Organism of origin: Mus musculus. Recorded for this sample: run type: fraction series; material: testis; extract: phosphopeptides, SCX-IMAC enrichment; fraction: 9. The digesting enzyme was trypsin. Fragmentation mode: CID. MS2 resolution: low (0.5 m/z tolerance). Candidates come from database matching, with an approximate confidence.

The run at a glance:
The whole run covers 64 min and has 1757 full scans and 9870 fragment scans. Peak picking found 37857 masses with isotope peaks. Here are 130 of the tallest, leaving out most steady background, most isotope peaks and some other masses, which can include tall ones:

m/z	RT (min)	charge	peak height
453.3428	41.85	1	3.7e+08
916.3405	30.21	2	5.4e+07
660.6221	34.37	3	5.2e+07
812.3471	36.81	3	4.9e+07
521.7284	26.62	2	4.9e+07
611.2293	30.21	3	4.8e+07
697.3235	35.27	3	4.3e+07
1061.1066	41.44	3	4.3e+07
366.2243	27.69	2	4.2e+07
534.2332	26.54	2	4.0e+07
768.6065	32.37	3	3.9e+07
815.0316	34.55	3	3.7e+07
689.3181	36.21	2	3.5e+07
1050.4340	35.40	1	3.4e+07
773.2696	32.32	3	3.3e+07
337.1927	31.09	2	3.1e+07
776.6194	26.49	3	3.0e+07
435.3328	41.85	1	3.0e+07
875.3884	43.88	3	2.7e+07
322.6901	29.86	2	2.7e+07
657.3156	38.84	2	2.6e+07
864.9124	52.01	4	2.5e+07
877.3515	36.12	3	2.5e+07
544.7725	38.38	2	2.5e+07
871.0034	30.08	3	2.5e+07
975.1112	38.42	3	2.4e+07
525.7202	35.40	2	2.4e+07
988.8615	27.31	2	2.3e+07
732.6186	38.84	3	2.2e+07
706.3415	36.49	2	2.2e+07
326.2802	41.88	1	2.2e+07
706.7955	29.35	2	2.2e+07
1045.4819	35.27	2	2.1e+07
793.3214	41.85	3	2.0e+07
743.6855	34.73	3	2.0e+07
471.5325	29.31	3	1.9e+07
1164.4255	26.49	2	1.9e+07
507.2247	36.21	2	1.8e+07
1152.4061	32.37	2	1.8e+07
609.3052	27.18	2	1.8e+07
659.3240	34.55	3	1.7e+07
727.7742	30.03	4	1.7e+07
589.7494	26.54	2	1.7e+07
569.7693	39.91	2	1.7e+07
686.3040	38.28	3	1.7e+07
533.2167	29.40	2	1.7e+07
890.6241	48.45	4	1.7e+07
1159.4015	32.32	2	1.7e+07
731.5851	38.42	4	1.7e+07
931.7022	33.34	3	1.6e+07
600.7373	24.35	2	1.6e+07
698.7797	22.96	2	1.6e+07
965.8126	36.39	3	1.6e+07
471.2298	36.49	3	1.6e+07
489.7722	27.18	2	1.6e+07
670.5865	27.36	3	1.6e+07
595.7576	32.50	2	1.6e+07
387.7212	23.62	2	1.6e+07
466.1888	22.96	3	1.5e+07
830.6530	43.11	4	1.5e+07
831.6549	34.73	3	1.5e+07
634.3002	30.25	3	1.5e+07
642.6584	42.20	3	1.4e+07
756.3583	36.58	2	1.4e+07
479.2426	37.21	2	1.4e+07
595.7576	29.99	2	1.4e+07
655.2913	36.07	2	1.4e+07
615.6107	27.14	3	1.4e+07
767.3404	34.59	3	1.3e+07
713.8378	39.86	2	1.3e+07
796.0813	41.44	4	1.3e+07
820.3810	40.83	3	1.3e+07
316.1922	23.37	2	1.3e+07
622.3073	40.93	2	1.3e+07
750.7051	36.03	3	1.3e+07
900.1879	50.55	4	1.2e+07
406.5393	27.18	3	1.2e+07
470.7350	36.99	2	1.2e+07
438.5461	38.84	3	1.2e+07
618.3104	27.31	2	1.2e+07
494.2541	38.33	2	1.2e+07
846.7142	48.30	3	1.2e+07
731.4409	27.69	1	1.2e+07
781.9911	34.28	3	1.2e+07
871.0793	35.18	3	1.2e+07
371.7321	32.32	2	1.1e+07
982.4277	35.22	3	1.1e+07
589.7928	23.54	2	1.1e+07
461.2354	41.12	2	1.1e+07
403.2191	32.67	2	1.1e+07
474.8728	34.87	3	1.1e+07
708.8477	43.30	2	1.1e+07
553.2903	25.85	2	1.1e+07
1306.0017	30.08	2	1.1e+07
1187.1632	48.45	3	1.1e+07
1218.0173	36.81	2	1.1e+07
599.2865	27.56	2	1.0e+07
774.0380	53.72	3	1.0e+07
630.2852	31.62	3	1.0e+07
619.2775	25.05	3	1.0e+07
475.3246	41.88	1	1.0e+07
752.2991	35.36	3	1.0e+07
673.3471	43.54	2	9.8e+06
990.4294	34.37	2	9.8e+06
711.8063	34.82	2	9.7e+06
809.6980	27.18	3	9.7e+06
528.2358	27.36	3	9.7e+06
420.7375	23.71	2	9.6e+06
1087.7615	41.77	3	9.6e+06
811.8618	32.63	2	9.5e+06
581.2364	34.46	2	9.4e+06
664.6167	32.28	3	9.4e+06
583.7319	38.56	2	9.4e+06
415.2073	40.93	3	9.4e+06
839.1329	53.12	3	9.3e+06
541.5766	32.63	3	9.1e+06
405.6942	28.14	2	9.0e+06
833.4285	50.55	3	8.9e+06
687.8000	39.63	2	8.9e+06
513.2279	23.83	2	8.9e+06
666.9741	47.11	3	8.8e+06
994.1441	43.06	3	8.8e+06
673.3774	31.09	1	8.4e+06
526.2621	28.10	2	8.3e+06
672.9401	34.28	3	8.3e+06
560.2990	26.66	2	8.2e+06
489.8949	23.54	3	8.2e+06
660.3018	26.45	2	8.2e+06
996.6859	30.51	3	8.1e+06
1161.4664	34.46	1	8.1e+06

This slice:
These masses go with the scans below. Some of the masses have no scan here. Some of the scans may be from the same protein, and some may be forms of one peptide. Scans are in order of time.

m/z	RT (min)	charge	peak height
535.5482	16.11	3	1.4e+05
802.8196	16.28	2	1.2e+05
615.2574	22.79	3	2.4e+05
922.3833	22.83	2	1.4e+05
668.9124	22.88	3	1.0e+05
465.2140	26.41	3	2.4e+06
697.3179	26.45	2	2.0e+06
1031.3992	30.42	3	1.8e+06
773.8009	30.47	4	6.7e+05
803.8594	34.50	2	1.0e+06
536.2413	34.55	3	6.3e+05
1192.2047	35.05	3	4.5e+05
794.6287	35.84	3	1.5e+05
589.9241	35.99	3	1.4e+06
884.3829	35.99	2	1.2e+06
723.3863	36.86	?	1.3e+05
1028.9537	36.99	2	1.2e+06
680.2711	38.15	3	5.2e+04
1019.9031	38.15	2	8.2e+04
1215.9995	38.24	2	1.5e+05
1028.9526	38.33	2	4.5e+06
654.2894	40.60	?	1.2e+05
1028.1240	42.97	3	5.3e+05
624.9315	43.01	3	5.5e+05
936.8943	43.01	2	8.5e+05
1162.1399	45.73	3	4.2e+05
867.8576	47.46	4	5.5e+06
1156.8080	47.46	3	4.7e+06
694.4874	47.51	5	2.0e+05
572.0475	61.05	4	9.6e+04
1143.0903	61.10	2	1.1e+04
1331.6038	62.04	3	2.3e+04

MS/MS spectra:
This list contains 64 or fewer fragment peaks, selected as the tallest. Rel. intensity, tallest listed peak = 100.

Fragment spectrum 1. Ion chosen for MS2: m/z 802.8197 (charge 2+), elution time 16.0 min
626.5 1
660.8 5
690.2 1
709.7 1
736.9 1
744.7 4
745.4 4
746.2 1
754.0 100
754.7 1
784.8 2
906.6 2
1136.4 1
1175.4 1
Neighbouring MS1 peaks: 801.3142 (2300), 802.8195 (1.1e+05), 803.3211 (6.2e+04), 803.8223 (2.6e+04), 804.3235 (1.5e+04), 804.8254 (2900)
Ions assigned: y12-H3PO4++ (660.8), b11-H3PO4 (1175.4), precursor-H3PO4++ (754.0)
Likeliest peptide: SVS(+79.97)DDDSEETQKGK
Match confidence: fairly high, 85%
From: Synaptonemal complex protein 2 (Sycp2, Q9CUU3)

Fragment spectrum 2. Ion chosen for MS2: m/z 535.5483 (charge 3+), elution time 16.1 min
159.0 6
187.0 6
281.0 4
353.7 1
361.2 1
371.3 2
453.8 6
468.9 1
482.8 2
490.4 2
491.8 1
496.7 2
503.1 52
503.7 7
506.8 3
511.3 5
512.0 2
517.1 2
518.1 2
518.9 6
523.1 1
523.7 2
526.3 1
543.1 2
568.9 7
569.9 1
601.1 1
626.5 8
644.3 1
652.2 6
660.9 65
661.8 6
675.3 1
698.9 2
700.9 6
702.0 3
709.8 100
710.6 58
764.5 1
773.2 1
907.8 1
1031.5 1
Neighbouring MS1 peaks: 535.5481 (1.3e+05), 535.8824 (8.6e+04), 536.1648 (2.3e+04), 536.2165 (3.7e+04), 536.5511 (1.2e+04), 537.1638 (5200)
Ions assigned: y5++ (281.0), y8++ +SEE (453.8), y9++ +D (511.3), y10++ +D (568.9), y11++ +D (626.5), y12++ +S(+79.97) (709.8), y13+++ +V (506.8), y12-H3PO4++ (660.9), y12-H2O++ (700.9), b4-H3PO4 (371.3), b12-H3PO4++ (652.2), a2 (159.0), precursor-H3PO4+++ (503.1)
Likeliest peptide: SVS(+79.97)DDDSEETQKGK
Match confidence: high, 99%
From: Synaptonemal complex protein 2 (Sycp2, Q9CUU3)

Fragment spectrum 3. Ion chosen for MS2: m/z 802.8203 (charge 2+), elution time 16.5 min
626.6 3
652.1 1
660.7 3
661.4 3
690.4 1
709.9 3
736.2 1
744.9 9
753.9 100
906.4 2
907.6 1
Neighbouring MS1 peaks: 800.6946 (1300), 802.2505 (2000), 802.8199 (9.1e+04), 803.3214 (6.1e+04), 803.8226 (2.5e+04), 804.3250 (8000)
Ions assigned: y6 (690.4), y8 +SE (906.4), y11++ +DDD (626.6), y12++ +S(+79.97) (709.9), y12-H3PO4++ (660.7), precursor-H3PO4++ (753.9), y8 13C (907.6)
Likeliest peptide: SVS(+79.97)DDDSEETQKGK
Match confidence: medium, 75%
Competing matches: SVSDDDS(+79.97)EETQKGK (very low, 5%); S(+79.97)VSDDDSEETQKGK (very low, 5%)
From: Synaptonemal complex protein 2 (Sycp2, Q9CUU3)

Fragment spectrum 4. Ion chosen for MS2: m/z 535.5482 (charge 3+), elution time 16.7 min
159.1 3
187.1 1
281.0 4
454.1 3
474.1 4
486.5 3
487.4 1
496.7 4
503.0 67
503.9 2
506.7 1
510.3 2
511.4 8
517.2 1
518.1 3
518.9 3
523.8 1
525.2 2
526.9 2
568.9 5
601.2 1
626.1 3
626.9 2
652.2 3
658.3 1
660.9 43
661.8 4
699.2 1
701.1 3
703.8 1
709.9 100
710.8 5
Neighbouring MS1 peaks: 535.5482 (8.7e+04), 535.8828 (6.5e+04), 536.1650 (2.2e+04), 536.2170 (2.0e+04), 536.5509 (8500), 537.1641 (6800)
Same precursor as scan 2. Shared peaks include scan 2's y9++, y10++, y11++ and y12++.
Ions assigned: y9++ (511.4), y10++ +D (568.9), y11++ +D (626.1), y12++ +S(+79.97) (709.9), y12-H3PO4++ (660.9), b12-H3PO4++ (652.2), a2 (159.1), precursor-H3PO4+++ (503.0)
Likeliest peptide: SVS(+79.97)DDDSEETQKGK
Match confidence: high, 98%
From: Synaptonemal complex protein 2 (Sycp2, Q9CUU3)

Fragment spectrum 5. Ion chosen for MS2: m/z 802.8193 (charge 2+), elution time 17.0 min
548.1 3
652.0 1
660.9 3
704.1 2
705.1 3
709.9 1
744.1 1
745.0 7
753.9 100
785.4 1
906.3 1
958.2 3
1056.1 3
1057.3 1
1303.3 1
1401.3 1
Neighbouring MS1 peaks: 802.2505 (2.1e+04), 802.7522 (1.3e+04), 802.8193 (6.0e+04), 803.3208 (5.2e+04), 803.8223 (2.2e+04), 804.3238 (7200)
Ions assigned: y12-H3PO4++ (660.9), precursor-H3PO4++ (753.9)
Likeliest peptide: SVS(+79.97)DDDSEETQKGK
Match confidence: low, 45%
Competing matches: SVSDDDS(+79.97)EETQKGK (very low, 5%); SVSDDDSEET(+79.97)QKGK (very low, 5%)
From: Synaptonemal complex protein 2 (Sycp2, Q9CUU3), if the peptide is right

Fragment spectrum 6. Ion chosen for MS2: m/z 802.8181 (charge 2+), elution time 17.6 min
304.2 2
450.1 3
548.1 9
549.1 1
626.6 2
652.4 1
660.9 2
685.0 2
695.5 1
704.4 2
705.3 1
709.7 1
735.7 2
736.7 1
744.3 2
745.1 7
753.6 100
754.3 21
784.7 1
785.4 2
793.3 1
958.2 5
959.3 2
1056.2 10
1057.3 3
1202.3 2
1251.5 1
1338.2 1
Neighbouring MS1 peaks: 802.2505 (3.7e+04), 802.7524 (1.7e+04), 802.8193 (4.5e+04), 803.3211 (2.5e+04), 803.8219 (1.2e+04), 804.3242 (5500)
Ions assigned: y12-H3PO4++ (660.9), precursor-H3PO4++ (753.6)
Likeliest peptide: SVS(+79.97)DDDSEETQKGK
Match confidence: low, 50%
From: Synaptonemal complex protein 2 (Sycp2, Q9CUU3), if the peptide is right

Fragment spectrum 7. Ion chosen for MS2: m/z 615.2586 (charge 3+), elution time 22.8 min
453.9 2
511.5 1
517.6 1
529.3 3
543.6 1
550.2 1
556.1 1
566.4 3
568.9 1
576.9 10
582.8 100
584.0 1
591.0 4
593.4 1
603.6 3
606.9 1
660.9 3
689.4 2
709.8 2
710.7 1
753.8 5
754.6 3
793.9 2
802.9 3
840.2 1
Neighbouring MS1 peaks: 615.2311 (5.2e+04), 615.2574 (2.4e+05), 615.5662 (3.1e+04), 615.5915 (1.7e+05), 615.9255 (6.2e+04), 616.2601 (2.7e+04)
Ions assigned: y8++ (453.9), y12++ (709.8), y14++ +SV (802.9), y12-H3PO4++ (660.9), y14-H3PO4++ (753.8), y14-H2O++ (793.9), precursor-H3PO4+++ (582.8)
Likeliest peptide: (-17.03)-QKSVS(+79.97)DDDSEETQKGK
Match confidence: medium, 75%
Competing matches: (-17.03)-QKS(+79.97)VSDDDSEETQKGK (very low, 5%)
From: Synaptonemal complex protein 2 (Sycp2, Q9CUU3), if the peptide is right

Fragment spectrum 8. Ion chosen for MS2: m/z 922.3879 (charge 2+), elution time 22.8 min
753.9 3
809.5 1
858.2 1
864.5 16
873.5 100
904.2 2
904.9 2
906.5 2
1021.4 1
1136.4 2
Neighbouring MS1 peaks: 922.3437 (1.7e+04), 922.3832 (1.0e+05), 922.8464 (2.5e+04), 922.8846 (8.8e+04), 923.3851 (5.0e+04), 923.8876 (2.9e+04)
Ions assigned: y14-H3PO4++ (753.9), precursor-H3PO4++ (873.5)
Likeliest peptide: (-17.03)-QKS(+79.97)VSDDDSEETQKGK
Match confidence: low, 50%
Competing matches: (-17.03)-QKSVS(+79.97)DDDSEETQKGK (very low, 35%)
From: Synaptonemal complex protein 2 (Sycp2, Q9CUU3)

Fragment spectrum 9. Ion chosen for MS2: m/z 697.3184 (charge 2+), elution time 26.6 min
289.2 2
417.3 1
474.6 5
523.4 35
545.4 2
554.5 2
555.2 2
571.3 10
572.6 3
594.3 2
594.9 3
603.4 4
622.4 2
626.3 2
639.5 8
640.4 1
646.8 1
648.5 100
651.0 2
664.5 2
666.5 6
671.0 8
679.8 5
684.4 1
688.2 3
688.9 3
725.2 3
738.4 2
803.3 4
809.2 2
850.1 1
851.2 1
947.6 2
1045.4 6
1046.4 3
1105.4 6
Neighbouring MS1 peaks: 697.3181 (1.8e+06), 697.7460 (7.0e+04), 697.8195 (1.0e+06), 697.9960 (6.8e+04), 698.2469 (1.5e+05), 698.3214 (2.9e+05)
Ions assigned: y3 +GGR (289.2), y6 +PGK (571.3), y10 (1045.4), y10++ (523.4), y11++ +C(+57.02) (603.4), b10 (1105.4), y7-H3PO4 (640.4), y10-H3PO4 (947.6), b7-H3PO4 (725.2), precursor-H3PO4++ (648.5), y10 13C (1046.4)
Likeliest peptide: TSC(+57.02)PPLS(+79.97)PGKGGR
Match confidence: high, 99%
From: BTB/POZ domain-containing protein KCTD19 (Kctd19, Q562E2)

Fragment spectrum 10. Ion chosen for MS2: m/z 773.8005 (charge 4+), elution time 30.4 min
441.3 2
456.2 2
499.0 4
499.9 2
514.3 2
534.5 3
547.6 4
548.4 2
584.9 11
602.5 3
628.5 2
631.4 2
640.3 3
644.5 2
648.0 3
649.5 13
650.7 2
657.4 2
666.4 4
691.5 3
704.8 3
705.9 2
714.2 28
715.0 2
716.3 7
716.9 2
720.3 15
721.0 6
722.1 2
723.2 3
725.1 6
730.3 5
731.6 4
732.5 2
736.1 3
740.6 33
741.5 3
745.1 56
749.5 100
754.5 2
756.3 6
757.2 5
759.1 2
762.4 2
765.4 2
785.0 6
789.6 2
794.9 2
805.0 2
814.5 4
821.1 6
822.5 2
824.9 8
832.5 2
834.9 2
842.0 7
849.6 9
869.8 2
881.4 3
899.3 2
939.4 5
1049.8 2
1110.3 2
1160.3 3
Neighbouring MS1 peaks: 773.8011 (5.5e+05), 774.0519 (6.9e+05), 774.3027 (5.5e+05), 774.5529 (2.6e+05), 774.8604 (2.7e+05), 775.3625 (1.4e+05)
Ions assigned: y4 (456.2), y8 (881.4), y11++ +TAD (584.9), y12++ +E (649.5), y13++ +E (714.2), y16++ +GQA (842.0), y14-H2O++ (740.6), b14-H3PO4++ (785.0), b15-H3PO4++ (849.6)
Likeliest peptide: EMQDKAES(+79.97)ES(+79.97)DGQAEETADPQSLHSGR
Match confidence: fairly high, 95%
From: Eukaryotic translation initiation factor 4 gamma 3 (Eif4g3, Q80XI3)

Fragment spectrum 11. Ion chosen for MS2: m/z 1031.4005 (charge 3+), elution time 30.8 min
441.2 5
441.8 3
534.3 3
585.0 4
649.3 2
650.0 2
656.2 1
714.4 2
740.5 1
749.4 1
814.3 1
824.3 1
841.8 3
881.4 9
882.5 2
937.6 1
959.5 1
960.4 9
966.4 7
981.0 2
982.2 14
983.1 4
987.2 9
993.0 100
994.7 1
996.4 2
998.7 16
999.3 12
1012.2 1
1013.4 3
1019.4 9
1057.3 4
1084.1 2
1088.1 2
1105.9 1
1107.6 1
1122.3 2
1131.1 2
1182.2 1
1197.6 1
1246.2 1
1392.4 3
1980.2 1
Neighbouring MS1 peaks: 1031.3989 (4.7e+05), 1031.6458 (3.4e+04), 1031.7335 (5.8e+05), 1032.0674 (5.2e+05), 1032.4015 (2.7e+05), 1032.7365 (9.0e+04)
Same neutral mass as scan 10, at another charge and at about the same time. Recurring here: that scan's y8, y11++, y12++ and y16++.
Ions assigned: y8 (881.4), y8++ (441.2), y9 +D (996.4), y10++ +A (534.3), y11++ +T (585.0), y12++ +E (649.3), y16++ (841.8), y20++ (1131.1), b8 (999.3), b17++ (1013.4), b8-NH3 (982.2), b11-H2O (1392.4), b19-H3PO4++ (1057.3), y8 13C (882.5)
Likeliest peptide: EMQDKAES(+79.97)ES(+79.97)DGQAEETADPQSLHSGR
Match confidence: high, 99%
From: Eukaryotic translation initiation factor 4 gamma 3 (Eif4g3, Q80XI3)

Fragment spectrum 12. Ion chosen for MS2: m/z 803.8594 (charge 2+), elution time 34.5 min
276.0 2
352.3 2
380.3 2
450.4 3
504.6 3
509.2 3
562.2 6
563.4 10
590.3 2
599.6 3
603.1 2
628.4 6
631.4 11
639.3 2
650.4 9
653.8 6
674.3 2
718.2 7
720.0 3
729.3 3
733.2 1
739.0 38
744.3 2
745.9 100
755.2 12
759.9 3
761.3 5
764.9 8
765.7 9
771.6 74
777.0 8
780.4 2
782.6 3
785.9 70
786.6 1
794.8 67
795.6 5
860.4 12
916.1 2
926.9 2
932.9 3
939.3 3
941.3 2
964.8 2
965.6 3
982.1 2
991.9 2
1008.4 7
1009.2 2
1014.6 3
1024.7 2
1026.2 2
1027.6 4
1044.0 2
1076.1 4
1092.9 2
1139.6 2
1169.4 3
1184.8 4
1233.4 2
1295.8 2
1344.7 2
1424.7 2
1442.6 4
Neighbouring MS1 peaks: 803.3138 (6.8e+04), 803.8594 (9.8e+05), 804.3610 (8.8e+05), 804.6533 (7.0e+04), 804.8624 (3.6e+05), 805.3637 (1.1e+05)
Ions assigned: y4 (450.4), y6 +SL (650.4), y8 +PL (860.4), y12++ (653.8), b5 (509.2), b6-H2O (562.2), b7-H2O (729.3), b11-H2O (1139.6), b14-H2O (1442.6), y5 or b6-NH3 (563.4), precursor-H3PO4++ (755.2), precursor-H2O++ (794.8)
Likeliest peptide: EGNHAAS(+79.97)PLSLSSEK
Match confidence: high, 99%
From: Synaptonemal complex protein 2 (Sycp2, Q9CUU3)

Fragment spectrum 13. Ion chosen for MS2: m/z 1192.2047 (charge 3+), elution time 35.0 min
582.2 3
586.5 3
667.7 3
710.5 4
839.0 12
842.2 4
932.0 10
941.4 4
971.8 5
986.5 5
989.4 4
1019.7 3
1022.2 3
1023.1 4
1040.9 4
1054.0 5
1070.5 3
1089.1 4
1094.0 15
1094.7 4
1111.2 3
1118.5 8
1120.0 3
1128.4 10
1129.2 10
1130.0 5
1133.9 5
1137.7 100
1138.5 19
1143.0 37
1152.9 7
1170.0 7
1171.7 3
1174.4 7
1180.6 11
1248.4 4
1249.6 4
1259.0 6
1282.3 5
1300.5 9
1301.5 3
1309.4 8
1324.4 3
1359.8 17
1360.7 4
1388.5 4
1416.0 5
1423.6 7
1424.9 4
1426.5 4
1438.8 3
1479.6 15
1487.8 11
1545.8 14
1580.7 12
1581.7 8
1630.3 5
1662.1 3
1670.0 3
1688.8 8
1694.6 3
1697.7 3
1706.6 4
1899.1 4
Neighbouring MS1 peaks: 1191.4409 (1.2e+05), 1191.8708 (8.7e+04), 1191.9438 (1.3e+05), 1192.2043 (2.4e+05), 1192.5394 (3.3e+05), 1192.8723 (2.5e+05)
Ions assigned: y15++ (839.0), y17++ +GE (932.0), y20++ +AEN (1089.1), y21++ +P (1137.7), y24++ +TEL (1309.4), y25++ +T (1359.8), y26++ +Q (1423.6), y27++ +Q (1487.8), y30++ +VAD (1630.3), b12 (1300.5), y21-H2O++ (1128.4), b6-H2O (582.2), y29++ or b15-NH3 (1580.7), b12 13C (1301.5)
Likeliest peptide: QADVADQQTTELPAENGETENQSPASEEEKEAK selected as M+1
Match confidence: medium, 75%
Competing matches: QADVADQQTTELPAEN(+0.98)GETENQSPASEEEKEAK (very low, 15%)
From: Non-histone chromosomal protein HMG-14 (Hmgn1, P18608)

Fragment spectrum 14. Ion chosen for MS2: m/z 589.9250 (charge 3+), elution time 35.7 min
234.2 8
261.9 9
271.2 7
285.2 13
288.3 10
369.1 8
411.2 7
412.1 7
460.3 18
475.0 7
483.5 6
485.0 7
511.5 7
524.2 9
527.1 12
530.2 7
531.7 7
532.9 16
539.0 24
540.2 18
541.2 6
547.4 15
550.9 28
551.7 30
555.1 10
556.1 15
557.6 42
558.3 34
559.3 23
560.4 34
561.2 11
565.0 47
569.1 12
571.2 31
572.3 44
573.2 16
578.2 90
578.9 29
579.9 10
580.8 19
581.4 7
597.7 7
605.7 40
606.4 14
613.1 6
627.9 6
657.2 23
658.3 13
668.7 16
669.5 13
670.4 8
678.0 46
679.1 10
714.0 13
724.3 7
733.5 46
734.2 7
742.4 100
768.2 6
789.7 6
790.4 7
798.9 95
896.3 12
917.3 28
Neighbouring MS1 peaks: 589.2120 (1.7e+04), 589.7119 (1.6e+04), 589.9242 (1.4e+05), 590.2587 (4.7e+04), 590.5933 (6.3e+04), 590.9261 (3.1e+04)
Ions assigned: y3 +S(+79.97)PK (411.2), y4 +F (558.3), y5 +V (657.2), y11++ (678.0), y12++ +E (742.4), y13++ +L (798.9), y14+++ +N (571.2), b3 +GNL (285.2), b8 (896.3), b10++ +SQ (556.1), b11++ +V (605.7), y4-H3PO4 (460.3), b10-H2O++ (547.4), b13-H3PO4++ (714.0), precursor-H3PO4+++ (557.6), y5 13C (658.3)
Likeliest peptide: GNLETHEDSQVFS(+79.97)PK
Match confidence: high, 99%
From: Zinc finger CCCH domain-containing protein 13 (Zc3h13, E9Q784)

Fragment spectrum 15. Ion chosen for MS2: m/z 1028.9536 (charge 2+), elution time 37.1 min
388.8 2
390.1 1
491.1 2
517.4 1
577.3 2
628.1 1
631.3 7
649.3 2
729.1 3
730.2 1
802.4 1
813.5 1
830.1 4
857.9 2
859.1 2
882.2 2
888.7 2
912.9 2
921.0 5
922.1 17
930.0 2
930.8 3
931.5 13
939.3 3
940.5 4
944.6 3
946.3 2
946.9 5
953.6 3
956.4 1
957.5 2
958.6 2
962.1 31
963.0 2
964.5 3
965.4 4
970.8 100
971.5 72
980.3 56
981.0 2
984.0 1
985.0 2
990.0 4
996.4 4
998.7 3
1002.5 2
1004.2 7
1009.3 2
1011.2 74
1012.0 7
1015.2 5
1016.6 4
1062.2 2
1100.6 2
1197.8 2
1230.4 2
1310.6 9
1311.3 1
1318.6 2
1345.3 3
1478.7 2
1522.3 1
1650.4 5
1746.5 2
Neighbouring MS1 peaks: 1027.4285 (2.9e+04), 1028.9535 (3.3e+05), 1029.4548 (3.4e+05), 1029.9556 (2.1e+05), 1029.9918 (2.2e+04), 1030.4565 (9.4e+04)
Ions assigned: y4 (517.4), y11 (1310.6), y17++ (964.5), y7-H3PO4 (802.4), y8-NH3 (996.4), y9-H3PO4 (1002.5), y15-H3PO4++ (830.1), b7-H3PO4 (649.3), b7-H2O (729.1), b9-H2O (939.3), b9-NH3 (940.5), b10-H3PO4 (946.3), precursor-H3PO4++ (980.3)
Likeliest peptide: EGNHAAS(+79.97)PLSLSS(+79.97)EKIEK
Match confidence: medium, 65%
Competing matches: EGNHAAS(+79.97)PLSLS(+79.97)SEKIEK (very low, 30%)
From: Synaptonemal complex protein 2 (Sycp2, Q9CUU3)

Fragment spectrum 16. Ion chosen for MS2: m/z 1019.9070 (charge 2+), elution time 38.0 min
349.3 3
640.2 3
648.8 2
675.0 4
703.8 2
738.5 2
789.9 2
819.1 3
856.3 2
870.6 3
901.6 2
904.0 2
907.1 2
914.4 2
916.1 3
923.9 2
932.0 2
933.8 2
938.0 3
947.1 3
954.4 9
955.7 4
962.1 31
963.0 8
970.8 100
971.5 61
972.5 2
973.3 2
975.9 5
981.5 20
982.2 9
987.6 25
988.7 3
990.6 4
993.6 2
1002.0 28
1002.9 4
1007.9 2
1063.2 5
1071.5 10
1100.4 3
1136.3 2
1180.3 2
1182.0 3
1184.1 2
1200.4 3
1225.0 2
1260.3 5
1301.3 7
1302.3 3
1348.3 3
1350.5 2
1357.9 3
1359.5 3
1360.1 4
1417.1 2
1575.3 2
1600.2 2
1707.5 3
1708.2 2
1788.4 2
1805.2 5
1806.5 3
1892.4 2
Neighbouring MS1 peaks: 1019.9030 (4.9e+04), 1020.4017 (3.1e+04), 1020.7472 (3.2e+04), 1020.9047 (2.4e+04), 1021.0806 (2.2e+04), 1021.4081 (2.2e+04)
Ions assigned: y3 +DSK (349.3), y9 (1071.5), y10 +E (1200.4), y11 +T (1301.3), b6-H3PO4 (640.2), b8-H3PO4 (870.6), b10-H3PO4 (1100.4), b15-H3PO4 (1707.5), precursor-H3PO4++ (970.8), y11 13C (1302.3)
Likeliest peptide: KTLLS(+79.97)DTETEC(+57.02)GC(+57.02)DDSK
Match confidence: fairly high, 85%
Competing matches: KT(+79.97)LLSDTETEC(+57.02)GC(+57.02)DDSK (very low, 10%)
From: Synaptonemal complex protein 2 (Sycp2, Q9CUU3)

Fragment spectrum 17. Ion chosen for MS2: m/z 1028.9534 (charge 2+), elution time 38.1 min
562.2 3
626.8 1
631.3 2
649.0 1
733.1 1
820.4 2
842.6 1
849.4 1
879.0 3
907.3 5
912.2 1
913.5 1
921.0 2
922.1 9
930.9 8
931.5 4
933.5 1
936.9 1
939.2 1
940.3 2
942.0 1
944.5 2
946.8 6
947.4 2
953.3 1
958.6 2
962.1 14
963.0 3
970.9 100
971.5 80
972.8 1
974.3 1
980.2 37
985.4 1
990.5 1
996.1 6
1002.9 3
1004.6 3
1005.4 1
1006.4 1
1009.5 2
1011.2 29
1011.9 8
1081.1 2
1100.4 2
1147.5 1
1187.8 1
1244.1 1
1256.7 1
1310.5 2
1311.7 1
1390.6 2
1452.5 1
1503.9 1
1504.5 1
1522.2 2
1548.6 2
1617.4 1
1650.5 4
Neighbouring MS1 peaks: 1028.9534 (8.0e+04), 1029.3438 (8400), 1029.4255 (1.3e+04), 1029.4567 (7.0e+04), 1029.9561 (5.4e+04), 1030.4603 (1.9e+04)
Compared with scan 12, this peptide measures about 450.19 Da heavier. Shifted by that mass, divided by the ion's charge: that scan's y6 to 1100.4 (y9 here), y8 to 1310.5 (y11 here), y12++ to 879.0 (y15++ here).
Ions assigned: y7 (820.4), y9 +S(+79.97)L (1100.4), y11 +PL (1310.5), y15++ (879.0), b6-H2O (562.2), b9-NH3 (940.3), b15-H2O (1650.5), precursor-H3PO4++ (980.2), y11 13C (1311.7)
Likeliest peptide: EGNHAAS(+79.97)PLS(+79.97)LSSEKIEK
Match confidence: medium, 75%
Competing matches: EGNHAAS(+79.97)PLSLS(+79.97)SEKIEK (very low, 15%); EGNHAAS(+79.97)PLSLSS(+79.97)EKIEK (very low, 10%)
From: Synaptonemal complex protein 2 (Sycp2, Q9CUU3)

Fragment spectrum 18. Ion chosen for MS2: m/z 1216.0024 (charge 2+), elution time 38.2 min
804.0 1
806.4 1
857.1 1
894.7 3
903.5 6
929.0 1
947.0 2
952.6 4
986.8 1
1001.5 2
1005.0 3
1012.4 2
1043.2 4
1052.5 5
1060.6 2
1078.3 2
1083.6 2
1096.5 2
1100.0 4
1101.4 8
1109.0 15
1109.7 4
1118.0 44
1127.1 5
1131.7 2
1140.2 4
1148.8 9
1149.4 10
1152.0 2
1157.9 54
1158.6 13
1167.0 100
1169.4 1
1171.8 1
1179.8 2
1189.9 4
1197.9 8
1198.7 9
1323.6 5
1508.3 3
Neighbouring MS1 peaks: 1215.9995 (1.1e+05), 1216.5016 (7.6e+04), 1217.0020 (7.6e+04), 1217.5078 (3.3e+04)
Ions assigned: no ion series assigned
Likeliest peptide: unidentified

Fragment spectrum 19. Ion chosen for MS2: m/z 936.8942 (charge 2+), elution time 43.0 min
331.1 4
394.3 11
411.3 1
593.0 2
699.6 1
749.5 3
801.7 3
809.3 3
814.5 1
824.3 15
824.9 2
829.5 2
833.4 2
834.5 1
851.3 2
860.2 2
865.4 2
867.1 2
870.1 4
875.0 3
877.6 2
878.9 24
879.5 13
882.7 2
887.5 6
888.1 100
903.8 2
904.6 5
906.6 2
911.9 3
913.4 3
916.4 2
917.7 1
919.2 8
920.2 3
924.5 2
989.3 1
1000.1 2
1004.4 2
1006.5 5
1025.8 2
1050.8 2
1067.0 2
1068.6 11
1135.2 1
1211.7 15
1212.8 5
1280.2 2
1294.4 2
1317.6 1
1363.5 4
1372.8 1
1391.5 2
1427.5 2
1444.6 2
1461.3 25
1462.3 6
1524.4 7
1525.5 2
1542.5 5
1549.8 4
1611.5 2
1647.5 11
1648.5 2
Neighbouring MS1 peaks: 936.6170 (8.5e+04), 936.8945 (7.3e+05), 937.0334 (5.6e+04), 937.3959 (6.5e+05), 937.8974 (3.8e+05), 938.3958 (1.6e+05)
Ions assigned: no ion series assigned
Likeliest peptide: not identified

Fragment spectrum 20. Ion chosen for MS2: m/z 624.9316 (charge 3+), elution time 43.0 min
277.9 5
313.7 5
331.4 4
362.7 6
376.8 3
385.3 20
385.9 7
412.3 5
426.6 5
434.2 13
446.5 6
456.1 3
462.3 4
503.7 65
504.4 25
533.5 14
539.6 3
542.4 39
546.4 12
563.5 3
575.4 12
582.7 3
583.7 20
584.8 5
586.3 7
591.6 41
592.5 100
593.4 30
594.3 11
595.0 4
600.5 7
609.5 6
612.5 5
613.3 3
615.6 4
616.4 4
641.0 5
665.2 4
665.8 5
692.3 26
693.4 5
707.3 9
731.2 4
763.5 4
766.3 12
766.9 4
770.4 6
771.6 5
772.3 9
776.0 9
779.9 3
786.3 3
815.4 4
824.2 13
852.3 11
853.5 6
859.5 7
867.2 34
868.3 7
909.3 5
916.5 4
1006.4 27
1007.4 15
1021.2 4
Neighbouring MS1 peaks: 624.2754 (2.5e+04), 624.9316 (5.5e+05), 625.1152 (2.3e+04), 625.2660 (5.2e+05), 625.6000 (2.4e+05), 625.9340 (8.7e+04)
Ions assigned: y6 (692.3), y7 +C(+57.02) (852.3), y7++ (426.6), y8 +G (909.3), y9 +P (1006.4), y9++ (503.7), y10++ +C(+57.02) (583.7), y12++ +S(+79.97)Q (731.2), b3 +KPW (412.3), b5 +S(+79.97)Q (707.3), b6 +C(+57.02) (867.2), b8 +PG (1021.2), b6-H3PO4++ (385.3), b8-H3PO4++ (462.3), b9-H3PO4++ (542.4), b11-H3PO4++ (665.2), b13-H3PO4++ (766.3), b6++ or b7-H3PO4++ (434.2), b9++ or b10-H3PO4++ (591.6), y13++ or y14-H3PO4++ (824.2), precursor-H3PO4+++ (592.5), y6 13C (693.4), b6 13C (868.3), y9 13C (1007.4)
Likeliest peptide: KPWS(+79.97)QC(+57.02)PGC(+57.02)VFDSPK
Match confidence: high, 99%
From: Protein FAM170A (Fam170a, Q66LM6)

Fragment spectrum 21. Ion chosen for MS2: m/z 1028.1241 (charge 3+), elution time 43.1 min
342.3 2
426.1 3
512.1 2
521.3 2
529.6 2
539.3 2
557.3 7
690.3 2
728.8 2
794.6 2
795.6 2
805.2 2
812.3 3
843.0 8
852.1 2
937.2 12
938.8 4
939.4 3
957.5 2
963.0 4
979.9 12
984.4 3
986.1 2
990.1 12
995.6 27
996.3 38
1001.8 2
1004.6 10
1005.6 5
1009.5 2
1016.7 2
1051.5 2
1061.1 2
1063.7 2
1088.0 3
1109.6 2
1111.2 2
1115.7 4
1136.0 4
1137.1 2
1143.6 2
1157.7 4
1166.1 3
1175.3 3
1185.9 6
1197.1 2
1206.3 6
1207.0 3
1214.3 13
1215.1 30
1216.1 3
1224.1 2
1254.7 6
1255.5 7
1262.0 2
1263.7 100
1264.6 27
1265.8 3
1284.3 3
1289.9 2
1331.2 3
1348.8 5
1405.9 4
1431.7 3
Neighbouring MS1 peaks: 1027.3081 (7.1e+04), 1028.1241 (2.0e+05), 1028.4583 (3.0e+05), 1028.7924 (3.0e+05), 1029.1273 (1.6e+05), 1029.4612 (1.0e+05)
Ions assigned: y15++ (938.8), y16++ +D (996.3), y20++ (1215.1), y21++ +P (1263.7), y23++ +GI (1348.8), b6 (557.3), b20++ (1115.7), b21++ +Y (1197.1), y20-H3PO4++ (1166.1), b6-H2O (539.3), b14-H3PO4 (1431.7), b26-H3PO4++ (1405.9), y24+++ or b17-H2O++ (937.2), precursor-H3PO4+++ (995.6)
Likeliest peptide: TGDLGIPPNPEDRS(+79.97)PS(+79.97)PEPIYNSEGKR
Match confidence: fairly high, 95%
From: Splicing factor 1 (Sf1, Q64213)

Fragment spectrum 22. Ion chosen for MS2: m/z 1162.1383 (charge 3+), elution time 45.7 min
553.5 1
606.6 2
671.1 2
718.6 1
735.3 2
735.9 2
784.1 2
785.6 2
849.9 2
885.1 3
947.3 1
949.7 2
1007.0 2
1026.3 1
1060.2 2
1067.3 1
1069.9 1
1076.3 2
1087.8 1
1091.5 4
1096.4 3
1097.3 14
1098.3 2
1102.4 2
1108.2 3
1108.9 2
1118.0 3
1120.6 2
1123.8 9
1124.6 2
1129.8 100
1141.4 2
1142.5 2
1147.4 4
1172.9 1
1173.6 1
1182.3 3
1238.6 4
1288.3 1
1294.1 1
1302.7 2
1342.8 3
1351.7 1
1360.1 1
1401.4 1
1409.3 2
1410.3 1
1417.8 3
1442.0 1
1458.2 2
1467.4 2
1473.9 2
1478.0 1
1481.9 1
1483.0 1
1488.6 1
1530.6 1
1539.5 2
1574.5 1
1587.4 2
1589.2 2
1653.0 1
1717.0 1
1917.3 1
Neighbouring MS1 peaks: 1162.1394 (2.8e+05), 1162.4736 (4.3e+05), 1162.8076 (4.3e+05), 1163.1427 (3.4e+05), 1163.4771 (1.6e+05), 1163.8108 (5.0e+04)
Ions assigned: y10++ (606.6), y15++ (885.1), y19++ (1147.4), y22-H2O++ (1342.8), y24-H3PO4++ (1417.8), b19-H3PO4++ (1123.8), precursor-H3PO4+++ (1129.8)
Likeliest peptide: M(+15.99)YLEDDELS(+79.97)NS(+79.97)NEAEVEEAEEREHLLSK
Match confidence: medium, 75%
Competing matches: M(+15.99)YLEDDELS(+79.97)NSNEAEVEEAEEREHLLS(+79.97)K (very low, 10%); M(+15.99)YLEDDELSNS(+79.97)NEAEVEEAEEREHLLS(+79.97)K (very low, 5%)
From: Synaptonemal complex protein 2 (Sycp2, Q9CUU3)

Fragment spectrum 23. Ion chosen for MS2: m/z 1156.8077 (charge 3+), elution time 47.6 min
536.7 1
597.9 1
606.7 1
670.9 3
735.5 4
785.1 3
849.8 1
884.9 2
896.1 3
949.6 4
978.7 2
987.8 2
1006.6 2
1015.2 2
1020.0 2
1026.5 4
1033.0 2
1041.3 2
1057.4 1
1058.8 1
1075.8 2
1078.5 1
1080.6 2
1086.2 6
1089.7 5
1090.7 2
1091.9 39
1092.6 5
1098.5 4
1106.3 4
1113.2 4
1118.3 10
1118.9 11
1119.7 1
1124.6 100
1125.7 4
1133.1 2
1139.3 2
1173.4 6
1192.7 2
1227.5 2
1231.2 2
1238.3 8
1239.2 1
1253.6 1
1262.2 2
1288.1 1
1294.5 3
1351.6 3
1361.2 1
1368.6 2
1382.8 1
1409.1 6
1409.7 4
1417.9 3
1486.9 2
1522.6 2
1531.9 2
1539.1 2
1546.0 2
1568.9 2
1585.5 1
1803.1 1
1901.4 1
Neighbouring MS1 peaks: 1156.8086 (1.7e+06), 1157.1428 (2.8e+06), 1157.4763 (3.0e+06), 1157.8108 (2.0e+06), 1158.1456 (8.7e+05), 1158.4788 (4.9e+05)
Ions assigned: y11++ (670.9), y12++ +E (735.5), y13++ +V (785.1), y16++ +EAE (949.6), y22++ (1351.6), y23++ +D (1409.1), y27+++ (1113.2), b7 (896.1), y21-H3PO4++ (1238.3), y24-H3PO4++ (1417.9), precursor-H3PO4+++ (1124.6)
Likeliest peptide: MYLEDDELS(+79.97)NS(+79.97)NEAEVEEAEEREHLLSK
Match confidence: high, 98%
From: Synaptonemal complex protein 2 (Sycp2, Q9CUU3)

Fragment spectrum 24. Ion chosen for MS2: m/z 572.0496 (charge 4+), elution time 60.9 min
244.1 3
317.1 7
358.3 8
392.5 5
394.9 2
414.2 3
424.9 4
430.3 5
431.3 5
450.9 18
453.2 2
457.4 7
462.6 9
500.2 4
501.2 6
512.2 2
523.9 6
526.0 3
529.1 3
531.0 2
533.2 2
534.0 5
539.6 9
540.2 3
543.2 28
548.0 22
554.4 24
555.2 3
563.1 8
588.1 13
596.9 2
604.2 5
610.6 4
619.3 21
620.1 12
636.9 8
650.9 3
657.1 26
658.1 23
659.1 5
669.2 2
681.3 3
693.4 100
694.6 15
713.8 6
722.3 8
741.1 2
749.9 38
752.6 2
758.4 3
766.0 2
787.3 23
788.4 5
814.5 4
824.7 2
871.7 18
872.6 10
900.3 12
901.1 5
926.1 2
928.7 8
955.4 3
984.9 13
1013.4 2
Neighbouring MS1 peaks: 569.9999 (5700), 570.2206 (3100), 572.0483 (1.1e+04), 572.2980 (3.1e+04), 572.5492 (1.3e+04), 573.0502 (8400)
Ions assigned: y3 +LGK (317.1), y5 +II (543.2), y7 +ED (787.3), y8 +L (900.3), y8++ (450.9), y9 +I (1013.4), y11++ +PP (604.2), b10++ (588.1), b11++ +P (636.9), b12++ +I (693.4), b12+++ (462.6), b13++ +L (749.9), b15++ +ED (871.7), b16++ +I (928.7), b17++ +I (984.9), b17+++ (657.1), b9++ or b10-H3PO4++ (539.6), b6-H3PO4 or b16+++ (619.3), y7 13C (788.4), y8 13C (901.1)
Likeliest peptide: KGPRT(+79.97)PS(+79.97)PPPPILEDIILGK
Match confidence: high, 99%
From: Zinc finger CCCH domain-containing protein 13 (Zc3h13, E9Q784)

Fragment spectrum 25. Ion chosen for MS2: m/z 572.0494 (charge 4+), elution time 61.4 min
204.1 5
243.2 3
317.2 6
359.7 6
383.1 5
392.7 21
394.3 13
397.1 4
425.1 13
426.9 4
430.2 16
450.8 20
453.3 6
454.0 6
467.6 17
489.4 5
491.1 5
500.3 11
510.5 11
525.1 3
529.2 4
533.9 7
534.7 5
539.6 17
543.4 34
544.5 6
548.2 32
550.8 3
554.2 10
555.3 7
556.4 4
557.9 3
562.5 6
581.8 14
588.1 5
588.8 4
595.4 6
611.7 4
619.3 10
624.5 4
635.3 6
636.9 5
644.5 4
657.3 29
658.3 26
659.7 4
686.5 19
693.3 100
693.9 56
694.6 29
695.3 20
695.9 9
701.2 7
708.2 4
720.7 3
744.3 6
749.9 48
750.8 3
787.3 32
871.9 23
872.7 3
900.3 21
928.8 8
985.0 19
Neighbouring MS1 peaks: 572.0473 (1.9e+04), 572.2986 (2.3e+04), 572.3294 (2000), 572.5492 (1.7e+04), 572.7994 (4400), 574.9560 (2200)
The same precursor as scan 24. The peaks in common include scan 24's b16++, b17++, b17+++, y3, y5, y7, y8 and y8++.
Ions assigned: y2 +GK (204.1), y3 +L (317.2), y4 +I (430.2), y5 +I (543.4), y7 +ED (787.3), y8 +L (900.3), y8++ (450.8), b10+++ (392.7), b11++ +P (636.9), b11+++ (425.1), b12++ +I (693.3), b13++ +L (749.9), b13+++ (500.3), b15++ +ED (871.9), b15+++ (581.8), b16++ +I (928.8), b17++ +I (985.0), b17+++ (657.3), b9++ or b10-H3PO4++ (539.6), b6-H3PO4 or b16+++ (619.3), b18+++ or y18-H2O+++ (694.6), y5 13C (544.5)
Likeliest peptide: KGPRT(+79.97)PS(+79.97)PPPPILEDIILGK
Match confidence: high, 99%
From: Zinc finger CCCH domain-containing protein 13 (Zc3h13, E9Q784)

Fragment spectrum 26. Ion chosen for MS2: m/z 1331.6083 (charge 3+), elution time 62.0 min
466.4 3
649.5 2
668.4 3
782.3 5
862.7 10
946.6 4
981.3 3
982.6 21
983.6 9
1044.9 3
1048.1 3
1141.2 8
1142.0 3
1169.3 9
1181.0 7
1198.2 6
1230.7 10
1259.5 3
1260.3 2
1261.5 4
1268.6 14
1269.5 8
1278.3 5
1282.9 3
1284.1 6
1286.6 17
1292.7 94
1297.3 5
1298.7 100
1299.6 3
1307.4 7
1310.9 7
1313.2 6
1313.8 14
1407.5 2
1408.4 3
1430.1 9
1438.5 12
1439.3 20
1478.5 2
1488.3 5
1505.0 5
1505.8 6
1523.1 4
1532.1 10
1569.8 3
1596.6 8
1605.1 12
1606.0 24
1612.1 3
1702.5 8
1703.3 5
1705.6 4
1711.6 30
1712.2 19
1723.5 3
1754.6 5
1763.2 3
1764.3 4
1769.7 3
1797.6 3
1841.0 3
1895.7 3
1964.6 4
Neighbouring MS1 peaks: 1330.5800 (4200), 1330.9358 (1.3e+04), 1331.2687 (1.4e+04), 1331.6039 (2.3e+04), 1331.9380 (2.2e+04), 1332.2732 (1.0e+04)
Ions assigned: y3 +YKR (466.4), y5 +SD (668.4), y8 +NIS (982.6), y11 +FYD (1407.5), y15++ (862.7), y25++ (1488.3), y26++ +S (1532.1), y27++ +F (1605.1), y29++ +PD (1711.6), y29+++ (1141.2), y31+++ +ST(+79.97) (1230.7), b7 (782.3), b15 (1769.7), b23++ (1292.7), b31++ (1763.2), b28-H3PO4++ (1569.8), y21++ or y32+++ (1268.6), y24-H2O++ or y24-NH3++ (1430.1), y27-H2O++ or y27-NH3++ (1596.6), precursor-H3PO4+++ (1298.7), y8 13C (983.6)
Likeliest peptide: TSLST(+79.97)PDFSVPKDWQQELQGAGMFYDNISSDYKR selected as M+2
Match confidence: very low, 35%
Competing matches: TSLS(+79.97)TPDFSVPKDWQQELQGAGMFYDNISSDYKR selected as M+2 (very low, 25%); TS(+79.97)LSTPDFSVPKDWQQELQGAGMFYDNISSDYKR selected as M+2 (very low, 25%); T(+79.97)SLSTPDFSVPKDWQQELQGAGMFYDNISSDYKR selected as M+2 (very low, 10%)
From: Synaptonemal complex protein 2 (Sycp2, Q9CUU3)

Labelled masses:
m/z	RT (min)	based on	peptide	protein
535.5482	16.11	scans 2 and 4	SVS(+79.97)DDDSEETQKGK	Sycp2
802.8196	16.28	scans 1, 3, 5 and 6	SVS(+79.97)DDDSEETQKGK	Sycp2
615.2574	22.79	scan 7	(-17.03)-QKSVS(+79.97)DDDSEETQKGK (uncertain)	Sycp2, if the peptide is right
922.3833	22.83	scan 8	(-17.03)-QKS(+79.97)VSDDDSEETQKGK (site uncertain)	Sycp2
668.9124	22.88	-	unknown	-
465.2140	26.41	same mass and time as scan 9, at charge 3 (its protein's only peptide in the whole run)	TSC(+57.02)PPLS(+79.97)PGKGGR	Kctd19 (rests on one peptide)
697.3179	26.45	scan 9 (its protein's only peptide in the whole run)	TSC(+57.02)PPLS(+79.97)PGKGGR	Kctd19 (rests on one peptide)
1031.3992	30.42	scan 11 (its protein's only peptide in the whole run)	EMQDKAES(+79.97)ES(+79.97)DGQAEETADPQSLHSGR	Eif4g3 (rests on one peptide)
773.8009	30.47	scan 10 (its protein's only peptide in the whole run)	EMQDKAES(+79.97)ES(+79.97)DGQAEETADPQSLHSGR	Eif4g3 (rests on one peptide)
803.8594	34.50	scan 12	EGNHAAS(+79.97)PLSLSSEK	Sycp2
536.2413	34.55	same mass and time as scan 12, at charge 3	EGNHAAS(+79.97)PLSLSSEK	Sycp2
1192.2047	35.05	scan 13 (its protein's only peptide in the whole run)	QADVADQQTTELPAENGETENQSPASEEEKEAK selected as M+1 (modification uncertain)	Hmgn1 (rests on one peptide)
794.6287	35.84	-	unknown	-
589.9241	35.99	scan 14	GNLETHEDSQVFS(+79.97)PK	Zc3h13
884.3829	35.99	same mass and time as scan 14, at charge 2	GNLETHEDSQVFS(+79.97)PK	Zc3h13
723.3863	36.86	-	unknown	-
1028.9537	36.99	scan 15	EGNHAAS(+79.97)PLSLSS(+79.97)EKIEK (site uncertain)	Sycp2
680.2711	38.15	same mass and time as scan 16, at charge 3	KTLLS(+79.97)DTETEC(+57.02)GC(+57.02)DDSK (site uncertain)	Sycp2
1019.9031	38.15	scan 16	KTLLS(+79.97)DTETEC(+57.02)GC(+57.02)DDSK (site uncertain)	Sycp2
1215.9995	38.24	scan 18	unknown	-
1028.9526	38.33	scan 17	EGNHAAS(+79.97)PLS(+79.97)LSSEKIEK (site uncertain)	Sycp2
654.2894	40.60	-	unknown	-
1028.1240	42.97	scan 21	TGDLGIPPNPEDRS(+79.97)PS(+79.97)PEPIYNSEGKR	Sf1
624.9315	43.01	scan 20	KPWS(+79.97)QC(+57.02)PGC(+57.02)VFDSPK	Fam170a
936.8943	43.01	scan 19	unknown	-
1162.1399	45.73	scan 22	M(+15.99)YLEDDELS(+79.97)NS(+79.97)NEAEVEEAEEREHLLSK (site uncertain)	Sycp2
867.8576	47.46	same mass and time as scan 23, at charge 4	MYLEDDELS(+79.97)NS(+79.97)NEAEVEEAEEREHLLSK	Sycp2
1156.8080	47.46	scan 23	MYLEDDELS(+79.97)NS(+79.97)NEAEVEEAEEREHLLSK	Sycp2
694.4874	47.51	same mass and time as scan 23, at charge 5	MYLEDDELS(+79.97)NS(+79.97)NEAEVEEAEEREHLLSK	Sycp2
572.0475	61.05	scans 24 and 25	KGPRT(+79.97)PS(+79.97)PPPPILEDIILGK	Zc3h13
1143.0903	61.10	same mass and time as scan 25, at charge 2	KGPRT(+79.97)PS(+79.97)PPPPILEDIILGK	Zc3h13
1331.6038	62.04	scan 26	TSLST(+79.97)PDFSVPKDWQQELQGAGMFYDNISSDYKR selected as M+2 (site uncertain)	Sycp2

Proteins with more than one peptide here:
- Scans 1, 2, 3, 4, 8, 12, 15, 16, 17, 22, 23 and 26: 7 peptides of Synaptonemal complex protein 2 (Sycp2, Q9CUU3). These scans cover residues 642-657, 910-926, 1226-1243, 1267-1294 and 1309-1342 of its 1500 residues. Scans 5, 6 and 7 may belong here too.
- Scans 14, 24 and 25: 2 peptides of Zinc finger CCCH domain-containing protein 13 (Zc3h13, E9Q784). These scans cover residues 259-278 and 1057-1071 of its 1729 residues.